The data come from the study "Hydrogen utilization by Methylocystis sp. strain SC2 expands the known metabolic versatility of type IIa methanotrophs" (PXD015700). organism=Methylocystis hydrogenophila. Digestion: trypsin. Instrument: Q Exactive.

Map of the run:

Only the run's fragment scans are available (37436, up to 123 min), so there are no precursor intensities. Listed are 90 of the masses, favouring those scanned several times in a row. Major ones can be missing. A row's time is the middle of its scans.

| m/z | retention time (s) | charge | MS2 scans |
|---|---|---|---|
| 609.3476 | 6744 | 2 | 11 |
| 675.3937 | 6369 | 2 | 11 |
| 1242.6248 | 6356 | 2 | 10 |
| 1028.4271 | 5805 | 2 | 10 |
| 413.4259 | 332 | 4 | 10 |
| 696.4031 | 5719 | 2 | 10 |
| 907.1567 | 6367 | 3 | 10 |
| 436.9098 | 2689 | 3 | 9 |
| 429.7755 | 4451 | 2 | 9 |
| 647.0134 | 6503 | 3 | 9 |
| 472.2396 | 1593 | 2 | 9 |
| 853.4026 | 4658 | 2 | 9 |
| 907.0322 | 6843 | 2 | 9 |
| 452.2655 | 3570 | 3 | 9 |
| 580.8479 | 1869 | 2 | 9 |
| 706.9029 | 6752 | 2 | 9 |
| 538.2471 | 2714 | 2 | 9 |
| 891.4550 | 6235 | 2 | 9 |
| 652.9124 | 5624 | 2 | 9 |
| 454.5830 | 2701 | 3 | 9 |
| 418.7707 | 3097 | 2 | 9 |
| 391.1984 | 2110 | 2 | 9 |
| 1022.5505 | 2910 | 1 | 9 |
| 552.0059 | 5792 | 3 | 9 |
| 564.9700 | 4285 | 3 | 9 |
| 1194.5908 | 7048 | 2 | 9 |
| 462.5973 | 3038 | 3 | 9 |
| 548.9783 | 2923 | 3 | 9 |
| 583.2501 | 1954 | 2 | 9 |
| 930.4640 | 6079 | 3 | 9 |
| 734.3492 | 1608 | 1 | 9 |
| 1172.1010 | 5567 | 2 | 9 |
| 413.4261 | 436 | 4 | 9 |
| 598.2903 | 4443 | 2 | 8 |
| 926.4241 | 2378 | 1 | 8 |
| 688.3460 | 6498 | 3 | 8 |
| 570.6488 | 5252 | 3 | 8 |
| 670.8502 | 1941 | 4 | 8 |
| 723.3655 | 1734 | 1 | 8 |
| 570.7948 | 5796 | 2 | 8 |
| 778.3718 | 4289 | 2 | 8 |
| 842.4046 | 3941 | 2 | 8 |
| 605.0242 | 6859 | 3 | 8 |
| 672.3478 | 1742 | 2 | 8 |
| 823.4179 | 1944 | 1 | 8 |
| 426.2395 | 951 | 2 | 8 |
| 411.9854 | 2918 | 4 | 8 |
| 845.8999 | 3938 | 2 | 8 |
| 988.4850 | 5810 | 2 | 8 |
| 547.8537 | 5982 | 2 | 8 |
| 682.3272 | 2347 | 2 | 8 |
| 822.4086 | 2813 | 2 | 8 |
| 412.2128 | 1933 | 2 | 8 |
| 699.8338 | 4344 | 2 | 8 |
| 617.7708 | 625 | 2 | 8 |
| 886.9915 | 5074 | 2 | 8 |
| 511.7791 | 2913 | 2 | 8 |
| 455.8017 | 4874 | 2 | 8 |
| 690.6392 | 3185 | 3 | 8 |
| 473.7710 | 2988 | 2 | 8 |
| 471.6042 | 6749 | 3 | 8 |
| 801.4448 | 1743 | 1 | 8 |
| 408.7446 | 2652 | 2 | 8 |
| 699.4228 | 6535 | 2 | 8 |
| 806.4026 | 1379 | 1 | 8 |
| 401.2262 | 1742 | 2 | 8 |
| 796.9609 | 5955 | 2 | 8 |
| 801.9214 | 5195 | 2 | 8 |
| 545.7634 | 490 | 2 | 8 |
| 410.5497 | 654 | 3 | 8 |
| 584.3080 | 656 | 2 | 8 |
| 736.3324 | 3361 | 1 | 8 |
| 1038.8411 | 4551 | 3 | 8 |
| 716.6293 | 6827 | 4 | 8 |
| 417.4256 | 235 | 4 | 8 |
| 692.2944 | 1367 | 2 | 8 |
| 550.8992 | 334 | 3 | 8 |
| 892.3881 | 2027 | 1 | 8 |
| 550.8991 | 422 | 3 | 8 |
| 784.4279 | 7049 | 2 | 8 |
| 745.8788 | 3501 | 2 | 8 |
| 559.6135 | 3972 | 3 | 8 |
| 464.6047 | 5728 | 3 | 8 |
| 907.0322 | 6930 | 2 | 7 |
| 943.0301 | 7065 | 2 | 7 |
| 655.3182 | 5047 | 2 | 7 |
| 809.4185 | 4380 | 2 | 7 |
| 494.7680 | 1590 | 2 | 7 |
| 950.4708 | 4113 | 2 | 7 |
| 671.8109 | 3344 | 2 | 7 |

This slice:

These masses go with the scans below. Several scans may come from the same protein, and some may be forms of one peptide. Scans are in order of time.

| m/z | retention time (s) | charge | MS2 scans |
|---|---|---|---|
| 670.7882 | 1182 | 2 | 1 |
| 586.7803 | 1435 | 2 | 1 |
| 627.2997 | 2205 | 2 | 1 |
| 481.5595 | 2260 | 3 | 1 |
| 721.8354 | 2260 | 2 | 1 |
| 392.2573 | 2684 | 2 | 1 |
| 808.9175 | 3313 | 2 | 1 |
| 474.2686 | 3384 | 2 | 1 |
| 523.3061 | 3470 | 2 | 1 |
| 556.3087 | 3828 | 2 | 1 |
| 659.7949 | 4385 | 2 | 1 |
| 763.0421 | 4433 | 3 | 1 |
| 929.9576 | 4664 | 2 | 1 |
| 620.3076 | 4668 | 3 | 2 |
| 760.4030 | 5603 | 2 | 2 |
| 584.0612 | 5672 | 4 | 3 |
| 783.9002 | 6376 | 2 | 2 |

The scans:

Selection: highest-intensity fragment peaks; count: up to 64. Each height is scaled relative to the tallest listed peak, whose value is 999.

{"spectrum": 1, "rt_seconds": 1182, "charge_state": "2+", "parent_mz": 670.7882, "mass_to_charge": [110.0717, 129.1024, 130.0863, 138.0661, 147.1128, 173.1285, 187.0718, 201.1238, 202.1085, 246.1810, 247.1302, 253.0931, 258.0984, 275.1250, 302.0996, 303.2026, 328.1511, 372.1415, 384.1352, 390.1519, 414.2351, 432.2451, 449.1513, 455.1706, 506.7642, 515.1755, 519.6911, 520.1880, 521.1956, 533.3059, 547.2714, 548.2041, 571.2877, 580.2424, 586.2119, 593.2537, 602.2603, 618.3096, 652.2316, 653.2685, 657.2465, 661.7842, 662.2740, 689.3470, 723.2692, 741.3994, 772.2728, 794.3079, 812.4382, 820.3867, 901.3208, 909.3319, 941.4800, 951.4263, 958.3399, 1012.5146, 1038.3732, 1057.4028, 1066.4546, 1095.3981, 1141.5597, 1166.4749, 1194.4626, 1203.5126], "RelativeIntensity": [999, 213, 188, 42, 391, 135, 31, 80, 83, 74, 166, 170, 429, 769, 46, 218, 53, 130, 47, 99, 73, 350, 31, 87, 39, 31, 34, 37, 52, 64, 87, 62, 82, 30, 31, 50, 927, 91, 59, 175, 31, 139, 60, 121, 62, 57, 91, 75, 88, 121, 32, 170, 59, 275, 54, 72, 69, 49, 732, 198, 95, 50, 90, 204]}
What it could be:
1. HHDMMAADEGVK: 99%
Protein: Glutathione S-transferase (F7D13_08440, A0ABX6EH23, Methylocystis rosea)
Peak assignments:
  110.0717 immonium H
  129.1024 y1-H2O
  130.0863 y1-NH3
  147.1128 y1
  187.0718 int(AD)
  246.1810 y2
  247.1302 a2
  253.0931 int(HD)
  275.1250 b2
  302.0996 int(DEG)
  303.2026 y3
  372.1415 b3-H2O
  384.1352 int(HDM)
  390.1519 b3
  414.2351 y4-H2O
  432.2451 y4
  449.1513 int(DMMA)
  455.1706 b8++
  515.1755 int(HDMM)
  519.6911 b9++
  520.1880 b9++ isotope
  521.1956 b4
  547.2714 y5
  548.2041 b10++
  593.2537 y11-H2O++
  602.2603 y11++
  618.3096 y6
  652.2316 b5
  661.7842 parent-H2O++
  662.2740 parent-NH3++
  689.3470 y7
  723.2692 b6
  794.3079 b7
  820.3867 y8
  909.3319 b8
  951.4263 y9
  1038.3732 b9
  1066.4546 y10
  1095.3981 b10
  1166.4749 a11
  1194.4626 b11
  1203.5126 y11

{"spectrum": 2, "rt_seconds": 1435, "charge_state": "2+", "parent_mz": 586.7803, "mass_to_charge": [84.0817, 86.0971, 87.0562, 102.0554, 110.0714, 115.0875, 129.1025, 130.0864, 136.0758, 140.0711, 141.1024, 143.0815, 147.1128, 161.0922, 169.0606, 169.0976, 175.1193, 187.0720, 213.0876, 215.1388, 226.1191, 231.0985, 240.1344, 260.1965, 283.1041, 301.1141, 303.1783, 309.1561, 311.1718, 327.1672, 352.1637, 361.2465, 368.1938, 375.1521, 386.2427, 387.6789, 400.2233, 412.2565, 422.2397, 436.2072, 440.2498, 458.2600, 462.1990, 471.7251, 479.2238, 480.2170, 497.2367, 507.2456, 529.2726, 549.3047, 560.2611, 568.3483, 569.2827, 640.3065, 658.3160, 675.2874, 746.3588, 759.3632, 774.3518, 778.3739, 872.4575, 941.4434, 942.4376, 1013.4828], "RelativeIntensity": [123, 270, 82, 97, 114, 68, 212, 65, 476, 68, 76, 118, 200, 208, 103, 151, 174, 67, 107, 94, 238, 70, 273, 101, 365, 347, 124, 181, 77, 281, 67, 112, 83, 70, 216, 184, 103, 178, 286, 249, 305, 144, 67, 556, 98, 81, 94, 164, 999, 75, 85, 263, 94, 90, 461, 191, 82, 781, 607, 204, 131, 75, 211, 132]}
What it could be:
1. EGNLTEPEAGR: 99%
Protein: M15 family peptidase (EHO51_05005, A0A3G8M3B3, Methylocystis rosea)
Peak assignments:
  86.0971 immonium L/I
  87.0562 immonium N
  102.0554 a1
  169.0606 b2-H2O
  175.1193 y1
  187.0720 b2
  283.1041 b3-H2O
  301.1141 b3
  303.1783 y3
  497.2367 b5-H2O
  529.2726 y5
  640.3065 y6-H2O
  658.3160 y6
  759.3632 y7
  872.4575 y8
Probably co-isolated: DVHAHDVPAAAA (2+), giving y2 161.0922, b3 352.1637, b5 560.2611, b6 675.2874, b7 774.3518, b9 942.4376, b10 1013.4828

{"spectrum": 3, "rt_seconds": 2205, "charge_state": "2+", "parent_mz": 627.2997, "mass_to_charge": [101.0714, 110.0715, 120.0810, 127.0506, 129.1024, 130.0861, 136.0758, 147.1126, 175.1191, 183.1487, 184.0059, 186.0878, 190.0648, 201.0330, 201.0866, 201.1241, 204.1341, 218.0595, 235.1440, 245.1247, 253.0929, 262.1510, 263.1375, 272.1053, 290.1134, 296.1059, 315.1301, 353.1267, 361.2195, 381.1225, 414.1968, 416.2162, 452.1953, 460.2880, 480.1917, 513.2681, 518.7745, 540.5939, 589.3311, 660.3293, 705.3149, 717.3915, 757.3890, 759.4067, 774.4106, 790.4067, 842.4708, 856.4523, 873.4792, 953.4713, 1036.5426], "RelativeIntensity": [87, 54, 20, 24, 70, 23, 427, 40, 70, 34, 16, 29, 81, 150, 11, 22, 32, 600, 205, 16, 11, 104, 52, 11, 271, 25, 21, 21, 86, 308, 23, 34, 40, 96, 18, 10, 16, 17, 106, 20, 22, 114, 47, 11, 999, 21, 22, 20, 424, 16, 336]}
What it could be:
1. GC[Carbamidomethyl]YVGQEVVSR: 99%
Protein: Folate-binding protein (gcvT, A0A9W6GRQ5, Methylocystis echinoides)
Peak assignments:
  101.0714 immonium Q
  136.0758 immonium Y
  175.1191 y1
  186.0878 int(GQ)
  190.0648 a2
  218.0595 b2
  235.1440 int(YV-CO)
  245.1247 y2-NH3
  262.1510 y2
  263.1375 int(YV)
  315.1301 int(GQE)
  353.1267 a3
  361.2195 y3
  381.1225 b3
  414.1968 int(VGQE)
  452.1953 a4
  460.2880 y4
  480.1917 b4
  518.7745 y9++
  589.3311 y5
  717.3915 y6
  757.3890 y7-NH3
  774.4106 y7
  856.4523 y8-NH3
  873.4792 y8
  1036.5426 y9

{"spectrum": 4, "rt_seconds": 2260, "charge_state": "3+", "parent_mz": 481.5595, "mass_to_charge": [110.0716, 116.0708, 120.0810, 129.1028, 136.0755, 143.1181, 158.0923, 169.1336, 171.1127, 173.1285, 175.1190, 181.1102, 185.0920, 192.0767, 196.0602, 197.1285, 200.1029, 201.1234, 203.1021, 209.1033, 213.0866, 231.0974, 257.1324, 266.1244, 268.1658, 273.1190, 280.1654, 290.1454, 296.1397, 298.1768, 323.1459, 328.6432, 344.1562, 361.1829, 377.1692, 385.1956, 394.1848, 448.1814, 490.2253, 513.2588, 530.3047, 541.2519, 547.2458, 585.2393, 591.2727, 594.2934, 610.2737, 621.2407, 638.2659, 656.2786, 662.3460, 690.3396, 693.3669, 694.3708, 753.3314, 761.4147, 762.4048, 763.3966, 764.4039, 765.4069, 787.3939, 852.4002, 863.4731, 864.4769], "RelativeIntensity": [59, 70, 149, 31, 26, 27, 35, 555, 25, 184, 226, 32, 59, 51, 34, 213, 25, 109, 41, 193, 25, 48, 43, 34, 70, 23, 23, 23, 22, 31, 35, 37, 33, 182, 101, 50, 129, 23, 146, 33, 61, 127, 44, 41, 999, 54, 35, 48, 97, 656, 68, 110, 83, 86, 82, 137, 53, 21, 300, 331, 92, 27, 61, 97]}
What it could be:
1. AHGGAFDPVTEADR: 99%
Protein: Histidinol-phosphatase (hisN, A0ABX6ELN9, Methylocystis rosea)
Peak assignments:
  110.0716 immonium H
  120.0810 immonium F
  158.0923 y1-NH3
  169.1336 int(PV-CO)
  173.1285 int(VT-CO)
  175.1190 y1
  181.1102 a2
  185.0920 int(DP-CO)
  197.1285 int(PV)
  201.1234 int(VT)
  203.1021 int(TE-CO)
  209.1033 b2
  213.0866 int(DP)
  231.0974 int(TE)
  266.1244 b3
  273.1190 y2-NH3
  280.1654 int(PVT-H2O)
  290.1454 y2
  296.1397 y5++
  298.1768 int(PVT)
  323.1459 b4
  328.6432 b7++
  344.1562 y3-NH3
  361.1829 y3
  377.1692 b8++
  385.1956 y7-H2O++
  394.1848 b5
  490.2253 y4
  513.2588 a6
  541.2519 b6
  591.2727 y5
  638.2659 b7-H2O
  656.2786 b7
  690.3396 y6
  753.3314 b8
  787.3939 y7
  852.4002 b9

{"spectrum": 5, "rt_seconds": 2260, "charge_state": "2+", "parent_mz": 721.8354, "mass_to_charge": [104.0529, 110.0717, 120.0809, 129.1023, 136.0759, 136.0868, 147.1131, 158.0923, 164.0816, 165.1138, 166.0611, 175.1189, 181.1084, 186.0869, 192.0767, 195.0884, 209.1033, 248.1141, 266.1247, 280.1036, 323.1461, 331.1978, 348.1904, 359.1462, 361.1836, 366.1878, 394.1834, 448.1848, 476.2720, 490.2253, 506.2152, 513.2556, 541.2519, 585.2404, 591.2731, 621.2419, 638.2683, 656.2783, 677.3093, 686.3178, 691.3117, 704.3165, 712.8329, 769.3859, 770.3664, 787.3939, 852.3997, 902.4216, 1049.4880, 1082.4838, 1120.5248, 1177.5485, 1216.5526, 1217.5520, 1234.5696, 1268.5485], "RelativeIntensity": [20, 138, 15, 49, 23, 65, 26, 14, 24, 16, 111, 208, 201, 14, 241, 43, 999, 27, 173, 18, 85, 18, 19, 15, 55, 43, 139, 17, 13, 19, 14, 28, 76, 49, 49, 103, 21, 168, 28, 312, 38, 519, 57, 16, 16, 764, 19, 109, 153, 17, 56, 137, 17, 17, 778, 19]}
The same neutral mass as scan 4, at another charge and at about the same time. Recurring here: that scan's b6, b7, b9, y1, y3, y4, y5 and y7.
What it could be:
1. AHGGAFDPVTEADR: 99%
Protein: Histidinol-phosphatase (hisN, A0ABX6ELN9, Methylocystis rosea)
Peak assignments:
  110.0717 immonium H
  120.0809 immonium F
  158.0923 y1-NH3
  175.1189 y1
  181.1084 a2
  186.0869 int(GGA)
  195.0884 int(HG)
  209.1033 b2
  248.1141 b3-H2O
  266.1247 b3
  323.1461 b4
  361.1836 y3
  366.1878 a5
  394.1834 b5
  490.2253 y4
  513.2556 a6
  541.2519 b6
  591.2731 y5
  638.2683 b7-H2O
  656.2783 b7
  677.3093 y13-H2O++
  686.3178 y13++
  712.8329 parent-H2O++
  769.3859 y7-H2O
  770.3664 y7-NH3
  787.3939 y7
  852.3997 b9
  902.4216 y8
  1049.4880 y9
  1082.4838 b11
  1120.5248 y10
  1177.5485 y11
  1216.5526 y12-H2O
  1217.5520 y12-NH3
  1234.5696 y12
  1268.5485 b13

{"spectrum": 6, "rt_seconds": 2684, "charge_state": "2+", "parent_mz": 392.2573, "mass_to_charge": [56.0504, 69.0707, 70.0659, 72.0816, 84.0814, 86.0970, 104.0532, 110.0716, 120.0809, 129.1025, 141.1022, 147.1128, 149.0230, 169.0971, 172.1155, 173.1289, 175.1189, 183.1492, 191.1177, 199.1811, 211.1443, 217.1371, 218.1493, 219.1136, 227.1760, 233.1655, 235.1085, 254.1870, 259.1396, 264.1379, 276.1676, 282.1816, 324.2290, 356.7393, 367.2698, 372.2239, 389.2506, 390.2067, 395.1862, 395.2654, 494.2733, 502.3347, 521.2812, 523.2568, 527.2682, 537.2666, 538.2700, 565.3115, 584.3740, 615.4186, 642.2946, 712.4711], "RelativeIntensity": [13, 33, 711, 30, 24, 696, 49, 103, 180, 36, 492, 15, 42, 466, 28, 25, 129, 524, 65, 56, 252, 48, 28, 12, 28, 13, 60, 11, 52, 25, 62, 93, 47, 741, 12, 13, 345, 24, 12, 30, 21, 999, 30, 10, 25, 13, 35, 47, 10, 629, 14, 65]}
What it could be:
1. APILITR: 99%
Protein: Alanine dehydrogenase (ald, A0ABX6EI38, Methylocystis rosea)
Peak assignments:
  70.0659 immonium P
  86.0970 immonium L/I
  141.1022 a2
  169.0971 b2
  175.1189 y1
  183.1492 int(PI-CO)
  199.1811 int(IL-CO)
  211.1443 int(PI)
  227.1760 int(IL)
  254.1870 a3
  259.1396 y2-NH3
  276.1676 y2
  282.1816 b3
  324.2290 int(PIL)
  356.7393 y6++
  367.2698 a4
  372.2239 y3-NH3
  389.2506 y3
  395.2654 b4
  502.3347 y4
  615.4186 y5
  712.4711 y6

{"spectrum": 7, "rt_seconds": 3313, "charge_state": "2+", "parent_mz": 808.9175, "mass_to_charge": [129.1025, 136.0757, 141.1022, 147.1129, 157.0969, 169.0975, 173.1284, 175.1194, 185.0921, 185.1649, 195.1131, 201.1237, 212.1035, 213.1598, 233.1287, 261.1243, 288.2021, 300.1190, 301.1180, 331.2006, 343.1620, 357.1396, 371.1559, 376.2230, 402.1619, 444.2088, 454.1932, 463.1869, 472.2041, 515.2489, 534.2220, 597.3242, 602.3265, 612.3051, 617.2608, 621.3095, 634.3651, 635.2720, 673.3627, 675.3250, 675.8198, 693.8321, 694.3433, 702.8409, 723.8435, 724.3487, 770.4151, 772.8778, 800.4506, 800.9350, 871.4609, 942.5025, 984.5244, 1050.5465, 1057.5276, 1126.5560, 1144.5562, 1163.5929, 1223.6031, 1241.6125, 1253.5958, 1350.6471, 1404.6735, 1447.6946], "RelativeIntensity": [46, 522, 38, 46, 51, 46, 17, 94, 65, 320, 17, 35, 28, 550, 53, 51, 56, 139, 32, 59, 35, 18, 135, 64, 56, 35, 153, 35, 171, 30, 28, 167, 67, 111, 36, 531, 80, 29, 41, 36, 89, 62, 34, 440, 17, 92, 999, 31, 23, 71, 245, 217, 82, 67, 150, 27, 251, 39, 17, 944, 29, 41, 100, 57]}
What it could be:
1. VLYPSDATPAGQELR: 99%
Protein: Alpha-1,4 glucan phosphorylase (LMG27198_00300, A0A9W6GQF8, Methylocystis echinoides)
Peak assignments:
  136.0757 immonium Y
  141.1022 int(PA-CO)
  157.0969 int(PS-CO)
  169.0975 int(PA)
  175.1194 y1
  185.0921 int(PS)
  185.1649 a2
  213.1598 b2
  233.1287 int(YP-CO)
  261.1243 int(YP)
  288.2021 y2
  300.1190 int(PSD)
  371.1559 int(PSDA)
  376.2230 b3
  472.2041 int(PSDAT)
  602.3265 y5
  612.3051 y12-H2O++
  621.3095 y12++
  673.3627 y6
  693.8321 y13-H2O++
  702.8409 y13++
  770.4151 y7
  871.4609 y8
  942.5025 y9
  1057.5276 y10
  1126.5560 y11-H2O
  1144.5562 y11
  1223.6031 y12-H2O
  1241.6125 y12
  1404.6735 y13

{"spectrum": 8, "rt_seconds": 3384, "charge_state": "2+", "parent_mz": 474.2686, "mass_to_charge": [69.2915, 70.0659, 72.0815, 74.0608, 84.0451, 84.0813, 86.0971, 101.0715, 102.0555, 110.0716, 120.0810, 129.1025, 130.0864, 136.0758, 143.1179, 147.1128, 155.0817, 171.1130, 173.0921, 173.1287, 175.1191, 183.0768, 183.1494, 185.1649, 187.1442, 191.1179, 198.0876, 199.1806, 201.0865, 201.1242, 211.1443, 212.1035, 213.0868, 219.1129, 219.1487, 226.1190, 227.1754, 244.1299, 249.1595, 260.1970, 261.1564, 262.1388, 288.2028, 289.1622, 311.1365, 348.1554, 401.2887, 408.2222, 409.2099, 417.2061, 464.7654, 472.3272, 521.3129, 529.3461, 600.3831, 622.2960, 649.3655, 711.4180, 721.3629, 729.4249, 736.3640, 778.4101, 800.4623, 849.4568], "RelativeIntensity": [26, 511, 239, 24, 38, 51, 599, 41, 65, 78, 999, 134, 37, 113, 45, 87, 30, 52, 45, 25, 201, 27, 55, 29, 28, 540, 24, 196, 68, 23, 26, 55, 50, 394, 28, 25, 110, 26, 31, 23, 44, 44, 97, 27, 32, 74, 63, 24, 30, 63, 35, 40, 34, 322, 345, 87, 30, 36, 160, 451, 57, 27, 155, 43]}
What it could be:
1. FAEAGALLR: 99%
Protein: Lytic transglycosylase domain-containing protein (F7D13_12455, A0ABX6EJ31, Methylocystis rosea)
Peak assignments:
  84.0451 immonium E-H2O
  86.0971 immonium L/I
  102.0555 immonium E
  120.0810 immonium F
  173.0921 int(AE-CO)
  175.1191 y1
  183.0768 int(AE-H2O)
  191.1179 a2
  199.1806 int(LL-CO)
  201.0865 int(AE)
  219.1129 b2
  227.1754 int(LL)
  288.2028 y2
  348.1554 b3
  401.2887 y3
  472.3272 y4
  529.3461 y5
  600.3831 y6
  711.4180 y7-H2O
  729.4249 y7
  800.4623 y8

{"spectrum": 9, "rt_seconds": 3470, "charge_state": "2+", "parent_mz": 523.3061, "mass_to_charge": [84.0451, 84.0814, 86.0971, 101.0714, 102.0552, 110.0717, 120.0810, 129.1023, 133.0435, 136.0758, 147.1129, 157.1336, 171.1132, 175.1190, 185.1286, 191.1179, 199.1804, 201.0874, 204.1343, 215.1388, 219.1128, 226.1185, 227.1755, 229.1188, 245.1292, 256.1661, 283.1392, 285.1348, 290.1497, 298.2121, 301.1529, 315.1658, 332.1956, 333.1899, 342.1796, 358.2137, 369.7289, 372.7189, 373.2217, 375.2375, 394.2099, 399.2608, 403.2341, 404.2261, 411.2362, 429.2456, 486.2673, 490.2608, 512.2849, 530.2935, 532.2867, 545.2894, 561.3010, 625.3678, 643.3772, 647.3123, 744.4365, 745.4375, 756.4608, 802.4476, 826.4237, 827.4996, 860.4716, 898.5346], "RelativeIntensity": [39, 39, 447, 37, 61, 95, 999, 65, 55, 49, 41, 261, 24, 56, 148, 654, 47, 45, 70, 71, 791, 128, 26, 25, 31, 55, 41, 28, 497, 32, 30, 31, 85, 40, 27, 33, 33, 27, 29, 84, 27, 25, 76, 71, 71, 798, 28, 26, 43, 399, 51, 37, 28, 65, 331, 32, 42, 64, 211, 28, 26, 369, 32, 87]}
What it could be:
1. FAALLTPQGK: 99%
Protein: Folate-binding protein (gcvT, A0A9W6GRQ5, Methylocystis echinoides)
Peak assignments:
  84.0451 immonium Q-NH3
  84.0814 immonium K-NH3
  86.0971 immonium L/I
  101.0714 immonium Q
  120.0810 immonium F
  129.1023 y1-H2O
  147.1129 y1
  157.1336 int(AL-CO)
  185.1286 int(AL)
  191.1179 a2
  199.1804 int(LL-CO)
  204.1343 y2
  215.1388 int(LT)
  219.1128 b2
  226.1185 int(PQ)
  227.1755 int(LL)
  256.1661 int(AAL)
  283.1392 int(PQG)
  290.1497 b3
  298.2121 int(ALL)
  315.1658 y3-NH3
  332.1956 y3
  369.7289 y7-H2O++
  375.2375 a4
  399.2608 int(ALLT)
  403.2341 b4
  411.2362 y4-H2O
  429.2456 y4
  512.2849 y5-H2O
  530.2935 y5
  625.3678 y6-H2O
  643.3772 y6
  756.4608 y7
  827.4996 y8
  898.5346 y9

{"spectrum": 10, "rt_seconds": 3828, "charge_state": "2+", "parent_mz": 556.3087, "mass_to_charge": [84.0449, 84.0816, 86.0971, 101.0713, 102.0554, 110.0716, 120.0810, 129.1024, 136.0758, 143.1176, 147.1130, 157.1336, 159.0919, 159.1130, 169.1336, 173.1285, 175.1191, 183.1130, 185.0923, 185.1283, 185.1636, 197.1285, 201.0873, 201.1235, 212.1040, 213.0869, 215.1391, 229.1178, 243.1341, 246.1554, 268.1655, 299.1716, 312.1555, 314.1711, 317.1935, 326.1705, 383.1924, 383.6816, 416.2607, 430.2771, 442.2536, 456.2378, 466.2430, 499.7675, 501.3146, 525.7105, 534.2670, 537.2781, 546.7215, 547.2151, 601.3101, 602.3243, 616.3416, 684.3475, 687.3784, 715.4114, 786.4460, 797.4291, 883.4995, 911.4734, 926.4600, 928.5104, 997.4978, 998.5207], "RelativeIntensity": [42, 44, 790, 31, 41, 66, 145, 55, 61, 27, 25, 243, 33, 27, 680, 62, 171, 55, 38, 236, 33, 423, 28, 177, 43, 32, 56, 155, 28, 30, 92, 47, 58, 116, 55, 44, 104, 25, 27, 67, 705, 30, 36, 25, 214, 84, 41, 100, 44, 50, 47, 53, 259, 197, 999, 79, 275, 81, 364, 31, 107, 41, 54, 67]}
What it could be:
1. IDPVADALAAR: 99%
Protein: Response regulator (EHO51_03510, A0A3G8M1R5, Methylocystis rosea)
Peak assignments:
  86.0971 immonium L/I
  169.1336 int(PV-CO)
  175.1191 y1
  185.0923 int(DP-CO)
  197.1285 int(PV)
  201.1235 a2
  213.0869 int(DP)
  229.1178 b2
  246.1554 y2
  268.1655 int(PVA)
  312.1555 int(DPV)
  317.1935 y3
  326.1705 b3
  383.1924 int(DPVA)
  430.2771 y4
  442.2536 y9++
  499.7675 y10++
  501.3146 y5
  616.3416 y6
  687.3784 y7
  786.4460 y8
  883.4995 y9
  998.5207 y10
Probably co-isolated: LAEIFAYQR (2+), giving b2 185.1283, b3 314.1711, y3 466.2430, y4 537.2781, y5 684.3475, y6 797.4291

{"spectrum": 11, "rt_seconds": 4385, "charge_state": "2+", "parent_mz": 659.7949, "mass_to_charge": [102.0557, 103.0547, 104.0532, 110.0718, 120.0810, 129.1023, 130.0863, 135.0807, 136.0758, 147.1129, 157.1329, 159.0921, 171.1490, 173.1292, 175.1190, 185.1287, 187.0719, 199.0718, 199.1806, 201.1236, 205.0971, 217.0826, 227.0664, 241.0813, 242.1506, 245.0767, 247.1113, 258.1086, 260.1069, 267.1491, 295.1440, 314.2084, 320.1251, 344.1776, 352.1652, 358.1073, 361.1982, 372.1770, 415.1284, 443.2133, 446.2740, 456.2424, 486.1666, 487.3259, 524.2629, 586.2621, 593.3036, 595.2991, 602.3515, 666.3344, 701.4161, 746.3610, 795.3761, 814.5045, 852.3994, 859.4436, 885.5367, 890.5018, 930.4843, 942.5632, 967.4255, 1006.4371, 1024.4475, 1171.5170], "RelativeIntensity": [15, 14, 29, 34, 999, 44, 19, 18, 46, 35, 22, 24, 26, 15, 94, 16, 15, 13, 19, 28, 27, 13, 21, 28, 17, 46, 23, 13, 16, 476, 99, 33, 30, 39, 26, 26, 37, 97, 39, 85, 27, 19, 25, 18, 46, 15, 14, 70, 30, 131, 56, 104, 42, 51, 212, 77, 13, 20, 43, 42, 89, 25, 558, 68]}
What it could be:
1. FFGDGEAAYWR: 99%
Protein: Histidinol-phosphatase (hisN, A0ABX6ELN9, Methylocystis rosea)
Peak assignments:
  102.0557 immonium E
  120.0810 immonium F
  136.0758 immonium Y
  159.0921 immonium W
  175.1190 y1
  187.0719 int(GE)
  205.0971 int(FG)
  258.1086 int(GEA)
  267.1491 a2
  295.1440 b2
  320.1251 int(FGD)
  352.1652 b3
  361.1982 y2
  524.2629 y3
  586.2621 y10++
  595.2991 y4
  666.3344 y5
  795.3761 y6
  852.3994 y7
  967.4255 y8
  1006.4371 y9-H2O
  1024.4475 y9
  1171.5170 y10

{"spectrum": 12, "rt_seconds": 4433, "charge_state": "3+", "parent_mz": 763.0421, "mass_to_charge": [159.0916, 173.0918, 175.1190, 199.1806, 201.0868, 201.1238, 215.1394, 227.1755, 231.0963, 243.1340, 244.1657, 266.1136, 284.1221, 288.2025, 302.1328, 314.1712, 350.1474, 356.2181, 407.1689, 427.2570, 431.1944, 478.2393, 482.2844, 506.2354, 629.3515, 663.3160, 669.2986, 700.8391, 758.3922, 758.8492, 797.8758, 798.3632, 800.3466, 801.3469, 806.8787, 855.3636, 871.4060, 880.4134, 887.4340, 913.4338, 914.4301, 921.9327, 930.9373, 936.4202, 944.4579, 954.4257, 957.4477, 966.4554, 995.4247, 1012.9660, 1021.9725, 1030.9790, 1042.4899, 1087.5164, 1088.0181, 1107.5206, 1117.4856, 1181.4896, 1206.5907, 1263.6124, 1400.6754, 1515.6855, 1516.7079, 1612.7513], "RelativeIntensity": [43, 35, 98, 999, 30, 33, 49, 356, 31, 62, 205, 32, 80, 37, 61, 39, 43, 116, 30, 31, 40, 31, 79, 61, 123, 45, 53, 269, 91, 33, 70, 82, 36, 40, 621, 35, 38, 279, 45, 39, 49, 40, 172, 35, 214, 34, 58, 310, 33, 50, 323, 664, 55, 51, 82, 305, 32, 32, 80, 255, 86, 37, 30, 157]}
What it could be:
1. LIEATFPDHGVYGEEFGHLR: 99%
Protein: Histidinol-phosphatase (hisN, A0ABX6ELN9, Methylocystis rosea)
Peak assignments:
  173.0918 int(AT)
  175.1190 y1
  199.1806 a2
  201.0868 int(EA)
  215.1394 int(IE-CO)
  227.1755 b2
  243.1340 int(IE)
  284.1221 int(EAT-H2O)
  288.2025 y2
  302.1328 int(EAT)
  314.1712 int(IEA)
  350.1474 int(PDH)
  356.2181 b3
  407.1689 int(PDHG)
  427.2570 b4
  482.2844 y4
  506.2354 int(PDHGV)
  629.3515 y5
  669.2986 int(PDHGVY)
  700.8391 b13++
  758.3922 y6
  797.8758 y14-H2O++
  798.3632 y14-NH3++
  806.8787 y14++
  871.4060 y15-H2O++
  880.4134 y15++
  921.9327 y16-H2O++
  930.9373 y16++
  944.4579 y8
  957.4477 y17-H2O++
  966.4554 y17++
  1021.9725 y18-H2O++
  1030.9790 y18++
  1087.5164 y19++
  1088.0181 y19++ isotope
  1107.5206 y9
  1206.5907 y10
  1263.6124 y11
  1400.6754 b13
  1515.6855 y13
  1612.7513 y14

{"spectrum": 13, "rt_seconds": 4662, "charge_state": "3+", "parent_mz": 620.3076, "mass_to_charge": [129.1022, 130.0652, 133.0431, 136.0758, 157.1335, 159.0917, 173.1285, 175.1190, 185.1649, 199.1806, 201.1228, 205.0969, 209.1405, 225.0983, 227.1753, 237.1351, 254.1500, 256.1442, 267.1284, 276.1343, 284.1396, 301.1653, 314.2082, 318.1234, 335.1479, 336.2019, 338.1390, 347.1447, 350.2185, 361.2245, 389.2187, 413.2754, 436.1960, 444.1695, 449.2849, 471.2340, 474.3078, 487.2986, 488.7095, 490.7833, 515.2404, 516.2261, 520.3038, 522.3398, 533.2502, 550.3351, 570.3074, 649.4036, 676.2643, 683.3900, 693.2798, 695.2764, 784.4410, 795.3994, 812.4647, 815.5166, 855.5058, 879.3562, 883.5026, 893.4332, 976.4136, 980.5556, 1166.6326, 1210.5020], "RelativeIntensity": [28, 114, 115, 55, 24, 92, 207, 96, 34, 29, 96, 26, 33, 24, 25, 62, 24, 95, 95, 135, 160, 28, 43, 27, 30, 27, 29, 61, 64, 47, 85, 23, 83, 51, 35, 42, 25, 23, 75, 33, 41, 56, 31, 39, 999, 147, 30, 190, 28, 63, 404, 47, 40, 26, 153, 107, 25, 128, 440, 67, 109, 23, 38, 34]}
What it could be:
1. SIIVHVYAPWC[Carbamidomethyl]PTC[Carbamidomethyl]R: 99%
Protein: Thioredoxin (EHO51_06640, A0A3G8M399, Methylocystis rosea)
Peak assignments:
  133.0431 immonium C(cam)
  136.0758 immonium Y
  159.0917 immonium W
  173.1285 a2
  175.1190 y1
  199.1806 int(II-CO)
  201.1228 b2
  209.1405 int(VH-CO)
  227.1753 int(II)
  237.1351 int(VH)
  256.1442 int(PW-CO)
  267.1284 y4++
  284.1396 int(PW)
  314.2082 b3
  318.1234 y2-NH3
  335.1479 y2
  336.2019 int(VHV)
  338.1390 y5-H2O++
  347.1447 y5++
  350.2185 int(IVH)
  413.2754 b4
  436.1960 y3
  444.1695 int(PWC[Carbamidomethyl])
  449.2849 int(IVHV)
  471.2340 int(HVYA)
  488.7095 y7++
  490.7833 b9++
  515.2404 y4-H2O
  516.2261 y4-NH3
  522.3398 a5
  533.2502 y4
  550.3351 b5
  649.4036 b6
  693.2798 y5
  812.4647 b7
  855.5058 a8
  879.3562 y6
  883.5026 b8
  976.4136 y7
  980.5556 b9
  1166.6326 b10
  1210.5020 y9

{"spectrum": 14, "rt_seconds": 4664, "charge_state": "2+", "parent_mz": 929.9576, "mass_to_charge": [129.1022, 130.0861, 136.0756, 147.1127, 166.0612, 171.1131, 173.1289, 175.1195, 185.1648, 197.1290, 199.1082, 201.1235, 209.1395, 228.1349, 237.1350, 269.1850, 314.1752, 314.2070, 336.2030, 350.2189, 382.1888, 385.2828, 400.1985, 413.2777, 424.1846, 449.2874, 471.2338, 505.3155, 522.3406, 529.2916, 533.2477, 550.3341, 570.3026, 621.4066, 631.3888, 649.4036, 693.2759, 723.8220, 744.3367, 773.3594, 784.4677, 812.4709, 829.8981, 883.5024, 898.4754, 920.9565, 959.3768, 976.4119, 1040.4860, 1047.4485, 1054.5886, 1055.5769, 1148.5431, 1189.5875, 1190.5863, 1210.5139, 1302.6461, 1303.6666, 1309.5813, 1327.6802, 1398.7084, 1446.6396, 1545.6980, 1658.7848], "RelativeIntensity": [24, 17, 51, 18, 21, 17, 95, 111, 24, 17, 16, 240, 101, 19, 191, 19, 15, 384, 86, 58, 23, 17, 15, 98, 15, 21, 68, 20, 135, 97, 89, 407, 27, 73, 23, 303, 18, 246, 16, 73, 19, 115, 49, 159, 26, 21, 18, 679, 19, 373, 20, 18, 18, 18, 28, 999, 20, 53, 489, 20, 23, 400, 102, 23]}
The same neutral mass as scan 13, in a different charge state and at about the same time. Recurring here: that scan's b6, b7, b8, y1, y4, y5, y7 and y9.
What it could be:
1. SIIVHVYAPWC[Carbamidomethyl]PTC[Carbamidomethyl]R: 99%
Protein: Thioredoxin (EHO51_06640, A0A3G8M399, Methylocystis rosea)
Peak assignments:
  136.0756 immonium Y
  171.1131 int(PT-CO)
  173.1289 a2
  175.1195 y1
  199.1082 int(PT)
  201.1235 b2
  209.1395 int(VH-CO)
  237.1350 int(VH)
  314.2070 b3
  336.2030 int(VHV)
  350.2189 int(IVH)
  385.2828 a4
  400.1985 int(HVY)
  413.2777 b4
  449.2874 int(IVHV)
  471.2338 int(HVYA)
  522.3406 a5
  533.2477 y4
  550.3341 b5
  621.4066 a6
  631.3888 b6-H2O
  649.4036 b6
  693.2759 y5
  723.8220 y11++
  773.3594 y12++
  784.4677 a7
  812.4709 b7
  829.8981 y13++
  883.5024 b8
  920.9565 parent-H2O++
  959.3768 y7-NH3
  976.4119 y7
  1047.4485 y8
  1210.5139 y9
  1309.5813 y10
  1446.6396 y11
  1545.6980 y12
  1658.7848 y13

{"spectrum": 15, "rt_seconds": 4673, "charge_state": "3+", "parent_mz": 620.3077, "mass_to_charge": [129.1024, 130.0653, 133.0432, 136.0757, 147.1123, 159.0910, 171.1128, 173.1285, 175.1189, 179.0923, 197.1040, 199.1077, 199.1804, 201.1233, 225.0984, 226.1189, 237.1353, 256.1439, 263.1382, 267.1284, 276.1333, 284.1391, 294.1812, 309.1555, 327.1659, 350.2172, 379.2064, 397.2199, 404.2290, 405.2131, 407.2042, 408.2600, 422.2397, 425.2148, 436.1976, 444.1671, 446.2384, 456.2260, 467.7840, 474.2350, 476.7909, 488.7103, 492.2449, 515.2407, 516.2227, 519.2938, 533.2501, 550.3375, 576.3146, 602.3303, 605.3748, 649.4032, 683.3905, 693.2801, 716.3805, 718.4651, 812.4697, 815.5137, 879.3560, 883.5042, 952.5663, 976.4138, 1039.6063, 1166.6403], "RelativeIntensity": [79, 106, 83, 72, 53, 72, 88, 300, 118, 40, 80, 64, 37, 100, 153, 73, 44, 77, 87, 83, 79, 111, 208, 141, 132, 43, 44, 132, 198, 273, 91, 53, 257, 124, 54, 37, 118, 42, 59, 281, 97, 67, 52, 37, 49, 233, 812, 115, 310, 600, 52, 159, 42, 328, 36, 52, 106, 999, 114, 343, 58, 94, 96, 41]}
The same precursor as scan 13 and at about the same time. Recurring here: scan 13's y1, y3, y4, y4++, y5, y6, y7 and y7++.
What it could be:
1. SIIVHVYAPWC[Carbamidomethyl]PTC[Carbamidomethyl]R: 99%
Protein: Thioredoxin (EHO51_06640, A0A3G8M399, Methylocystis rosea)
Peak assignments:
  133.0432 immonium C(cam)
  136.0757 immonium Y
  159.0910 immonium W
  173.1285 a2
  175.1189 y1
  201.1233 b2
  267.1284 y4++
  350.2172 int(IVH)
  436.1976 y3
  444.1671 int(PWC[Carbamidomethyl])
  488.7103 y7++
  515.2407 y4-H2O
  516.2227 y4-NH3
  533.2501 y4
  550.3375 b5
  649.4032 b6
  693.2801 y5
  812.4697 b7
  879.3560 y6
  883.5042 b8
  976.4138 y7
  1166.6403 b10

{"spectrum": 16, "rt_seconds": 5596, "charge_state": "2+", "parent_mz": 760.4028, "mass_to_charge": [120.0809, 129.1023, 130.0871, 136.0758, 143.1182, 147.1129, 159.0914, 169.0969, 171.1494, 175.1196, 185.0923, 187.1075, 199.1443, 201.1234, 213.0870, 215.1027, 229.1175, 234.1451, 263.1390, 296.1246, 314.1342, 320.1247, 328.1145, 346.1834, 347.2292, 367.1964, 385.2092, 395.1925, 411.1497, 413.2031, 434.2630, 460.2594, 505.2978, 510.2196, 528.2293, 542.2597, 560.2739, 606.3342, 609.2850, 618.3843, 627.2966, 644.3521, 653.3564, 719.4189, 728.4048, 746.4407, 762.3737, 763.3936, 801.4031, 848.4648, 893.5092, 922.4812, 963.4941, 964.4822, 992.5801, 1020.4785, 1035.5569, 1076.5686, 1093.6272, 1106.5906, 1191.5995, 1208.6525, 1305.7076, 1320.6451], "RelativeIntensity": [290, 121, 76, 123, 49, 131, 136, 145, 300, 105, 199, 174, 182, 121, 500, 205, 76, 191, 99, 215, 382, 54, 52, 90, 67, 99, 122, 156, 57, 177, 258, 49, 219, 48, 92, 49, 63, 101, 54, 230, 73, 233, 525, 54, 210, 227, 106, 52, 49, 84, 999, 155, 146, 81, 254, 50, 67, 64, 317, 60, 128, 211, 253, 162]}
What it could be: unknown

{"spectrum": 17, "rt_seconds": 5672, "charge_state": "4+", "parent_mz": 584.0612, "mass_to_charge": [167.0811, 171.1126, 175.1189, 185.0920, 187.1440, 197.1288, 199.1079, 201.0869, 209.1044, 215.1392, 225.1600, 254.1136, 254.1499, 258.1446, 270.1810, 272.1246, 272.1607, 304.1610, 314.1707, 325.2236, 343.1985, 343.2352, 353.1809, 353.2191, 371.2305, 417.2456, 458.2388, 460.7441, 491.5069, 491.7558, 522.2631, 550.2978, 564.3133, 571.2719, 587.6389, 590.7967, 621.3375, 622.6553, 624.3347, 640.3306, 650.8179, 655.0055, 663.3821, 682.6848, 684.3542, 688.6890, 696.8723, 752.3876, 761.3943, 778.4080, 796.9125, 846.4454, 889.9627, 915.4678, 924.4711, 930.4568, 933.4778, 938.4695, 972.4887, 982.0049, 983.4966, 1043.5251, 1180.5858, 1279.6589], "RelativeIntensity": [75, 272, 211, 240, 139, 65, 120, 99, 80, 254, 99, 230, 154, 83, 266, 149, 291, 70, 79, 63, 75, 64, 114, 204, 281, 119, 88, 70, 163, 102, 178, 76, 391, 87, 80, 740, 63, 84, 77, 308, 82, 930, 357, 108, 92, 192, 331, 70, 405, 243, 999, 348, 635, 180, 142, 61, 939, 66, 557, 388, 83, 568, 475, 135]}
What it could be:
1. VGLTPSSVAELAHAGHE[Methyl]VFIER: 85%
Protein: Alanine dehydrogenase (ald, A0ABX6EI38, Methylocystis rosea)
Peak assignments:
  167.0811 int(PS-H2O)
  171.1126 int(GL)
  175.1189 y1
  185.0920 int(PS)
  187.1440 int(LT-CO)
  197.1288 int(LT-H2O)
  199.1079 int(TP)
  201.0869 int(AE)
  209.1044 int(AH)
  215.1392 int(LT)
  254.1136 int(PSS-H2O)
  254.1499 int(GLT-H2O)
  258.1446 int(SVA)
  270.1810 b3
  272.1246 int(PSS)
  272.1607 int(GLT)
  304.1610 y2
  314.1707 int(AEL)
  343.2352 a4
  353.2191 b4-H2O
  371.2305 b4
  417.2456 y3
  491.7558 y8-H2O++
  564.3133 y4
  571.2719 int(PSSVAE)
  622.6553 y17+++
  624.3347 b7-H2O
  640.3306 y11++
  655.0055 y18+++
  663.3821 y5
  688.6890 y19+++
  696.8723 y12++
  752.3876 y13-H2O++
  761.3943 y13++
  778.4080 parent+++
  796.9125 y14++
  846.4454 y15++
  889.9627 y16++
  924.4711 y17-H2O++
  933.4778 y17++
  982.0049 y18++
  983.4966 y8-NH3
  1279.6589 y11

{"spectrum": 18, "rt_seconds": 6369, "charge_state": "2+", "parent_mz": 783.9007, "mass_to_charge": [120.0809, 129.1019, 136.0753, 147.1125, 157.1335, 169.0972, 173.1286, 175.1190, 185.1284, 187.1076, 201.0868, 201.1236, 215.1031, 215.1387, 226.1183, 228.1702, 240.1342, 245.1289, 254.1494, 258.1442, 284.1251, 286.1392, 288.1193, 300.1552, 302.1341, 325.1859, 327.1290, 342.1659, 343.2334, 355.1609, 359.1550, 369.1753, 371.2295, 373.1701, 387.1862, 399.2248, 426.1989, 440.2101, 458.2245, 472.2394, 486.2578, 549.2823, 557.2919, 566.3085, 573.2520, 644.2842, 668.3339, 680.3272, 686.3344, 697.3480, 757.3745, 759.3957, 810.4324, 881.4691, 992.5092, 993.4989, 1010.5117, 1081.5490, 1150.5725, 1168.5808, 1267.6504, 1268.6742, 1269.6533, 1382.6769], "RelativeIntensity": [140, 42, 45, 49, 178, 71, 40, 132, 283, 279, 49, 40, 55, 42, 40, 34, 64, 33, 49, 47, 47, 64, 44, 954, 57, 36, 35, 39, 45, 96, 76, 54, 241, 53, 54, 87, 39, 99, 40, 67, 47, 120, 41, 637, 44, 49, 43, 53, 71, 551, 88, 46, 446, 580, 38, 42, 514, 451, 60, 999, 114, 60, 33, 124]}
What it could be:
1. LADVSAEAIMPFFR: 99%
Protein: Histidinol-phosphatase (hisN, A0ABX6ELN9, Methylocystis rosea)
Peak assignments:
  120.0809 immonium F
  157.1335 a2
  169.0972 int(VS-H2O)
  175.1190 y1
  185.1284 b2
  187.1076 int(VS)
  201.0868 int(AE)
  215.1031 int(DV)
  240.1342 int(VSA-H2O)
  245.1289 int(PF)
  258.1442 int(VSA)
  284.1251 int(DVS-H2O)
  286.1392 int(ADV)
  288.1193 int(SAE)
  300.1552 b3
  302.1341 int(DVS)
  359.1550 int(SAEA)
  371.2295 a4
  373.1701 int(ADVS)
  387.1862 int(VSAE)
  399.2248 b4
  486.2578 b5
  549.2823 y4-NH3
  557.2919 b6
  566.3085 y4
  680.3272 y5-NH3
  686.3344 b7
  697.3480 y5
  757.3745 b8
  810.4324 y6
  881.4691 y7
  992.5092 y8-H2O
  1010.5117 y8
  1081.5490 y9
  1150.5725 y10-H2O
  1168.5808 y10
  1267.6504 y11
  1382.6769 y12

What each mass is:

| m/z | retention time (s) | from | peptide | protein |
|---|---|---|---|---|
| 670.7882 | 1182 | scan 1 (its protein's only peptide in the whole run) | HHDMMAADEGVK | Glutathione S-transferase (A0ABX6EH23) (rests on one peptide) |
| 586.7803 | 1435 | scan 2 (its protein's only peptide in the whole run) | EGNLTEPEAGR | M15 family peptidase (A0A3G8M3B3) (rests on one peptide) |
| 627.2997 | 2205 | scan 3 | GC[Carbamidomethyl]YVGQEVVSR | gcvT |
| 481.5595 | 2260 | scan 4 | AHGGAFDPVTEADR | hisN |
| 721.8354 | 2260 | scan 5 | AHGGAFDPVTEADR | hisN |
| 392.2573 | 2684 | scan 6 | APILITR | ald |
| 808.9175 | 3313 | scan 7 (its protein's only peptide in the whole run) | VLYPSDATPAGQELR | Alpha-1,4 glucan phosphorylase (A0A9W6GQF8) (rests on one peptide) |
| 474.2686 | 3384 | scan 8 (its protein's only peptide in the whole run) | FAEAGALLR | Lytic transglycosylase domain-containing protein (A0ABX6EJ31) (rests on one peptide) |
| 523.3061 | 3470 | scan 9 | FAALLTPQGK | gcvT |
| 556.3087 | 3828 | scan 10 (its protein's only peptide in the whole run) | IDPVADALAAR | Response regulator (A0A3G8M1R5) (rests on one peptide) |
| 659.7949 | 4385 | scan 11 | FFGDGEAAYWR | hisN |
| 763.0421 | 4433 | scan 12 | LIEATFPDHGVYGEEFGHLR | hisN |
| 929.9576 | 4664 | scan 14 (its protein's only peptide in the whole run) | SIIVHVYAPWC[Carbamidomethyl]PTC[Carbamidomethyl]R | Thioredoxin (A0A3G8M399) (rests on one peptide) |
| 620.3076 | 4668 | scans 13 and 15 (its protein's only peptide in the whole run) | SIIVHVYAPWC[Carbamidomethyl]PTC[Carbamidomethyl]R | Thioredoxin (A0A3G8M399) (rests on one peptide) |
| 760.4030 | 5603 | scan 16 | no label | - |
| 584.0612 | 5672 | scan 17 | VGLTPSSVAELAHAGHE[Methyl]VFIER | ald |
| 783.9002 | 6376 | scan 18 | LADVSAEAIMPFFR | hisN |

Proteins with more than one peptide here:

- Scans 3 and 9: 2 peptides of Folate-binding protein (gcvT, A0A9W6GRQ5, Methylocystis echinoides). These scans cover residues 42-51 and 187-197 of its 274 residues.
- Scans 4, 5, 11, 12 and 18: 4 peptides of Histidinol-phosphatase (hisN, A0ABX6ELN9, Methylocystis rosea). These scans cover residues 13-26, 35-48, 57-76 and 127-137 of its 270 residues.
- Scans 6 and 17: 2 peptides of Alanine dehydrogenase (ald, A0ABX6EI38, Methylocystis rosea). These scans cover residues 16-37 and 246-252 of its 376 residues.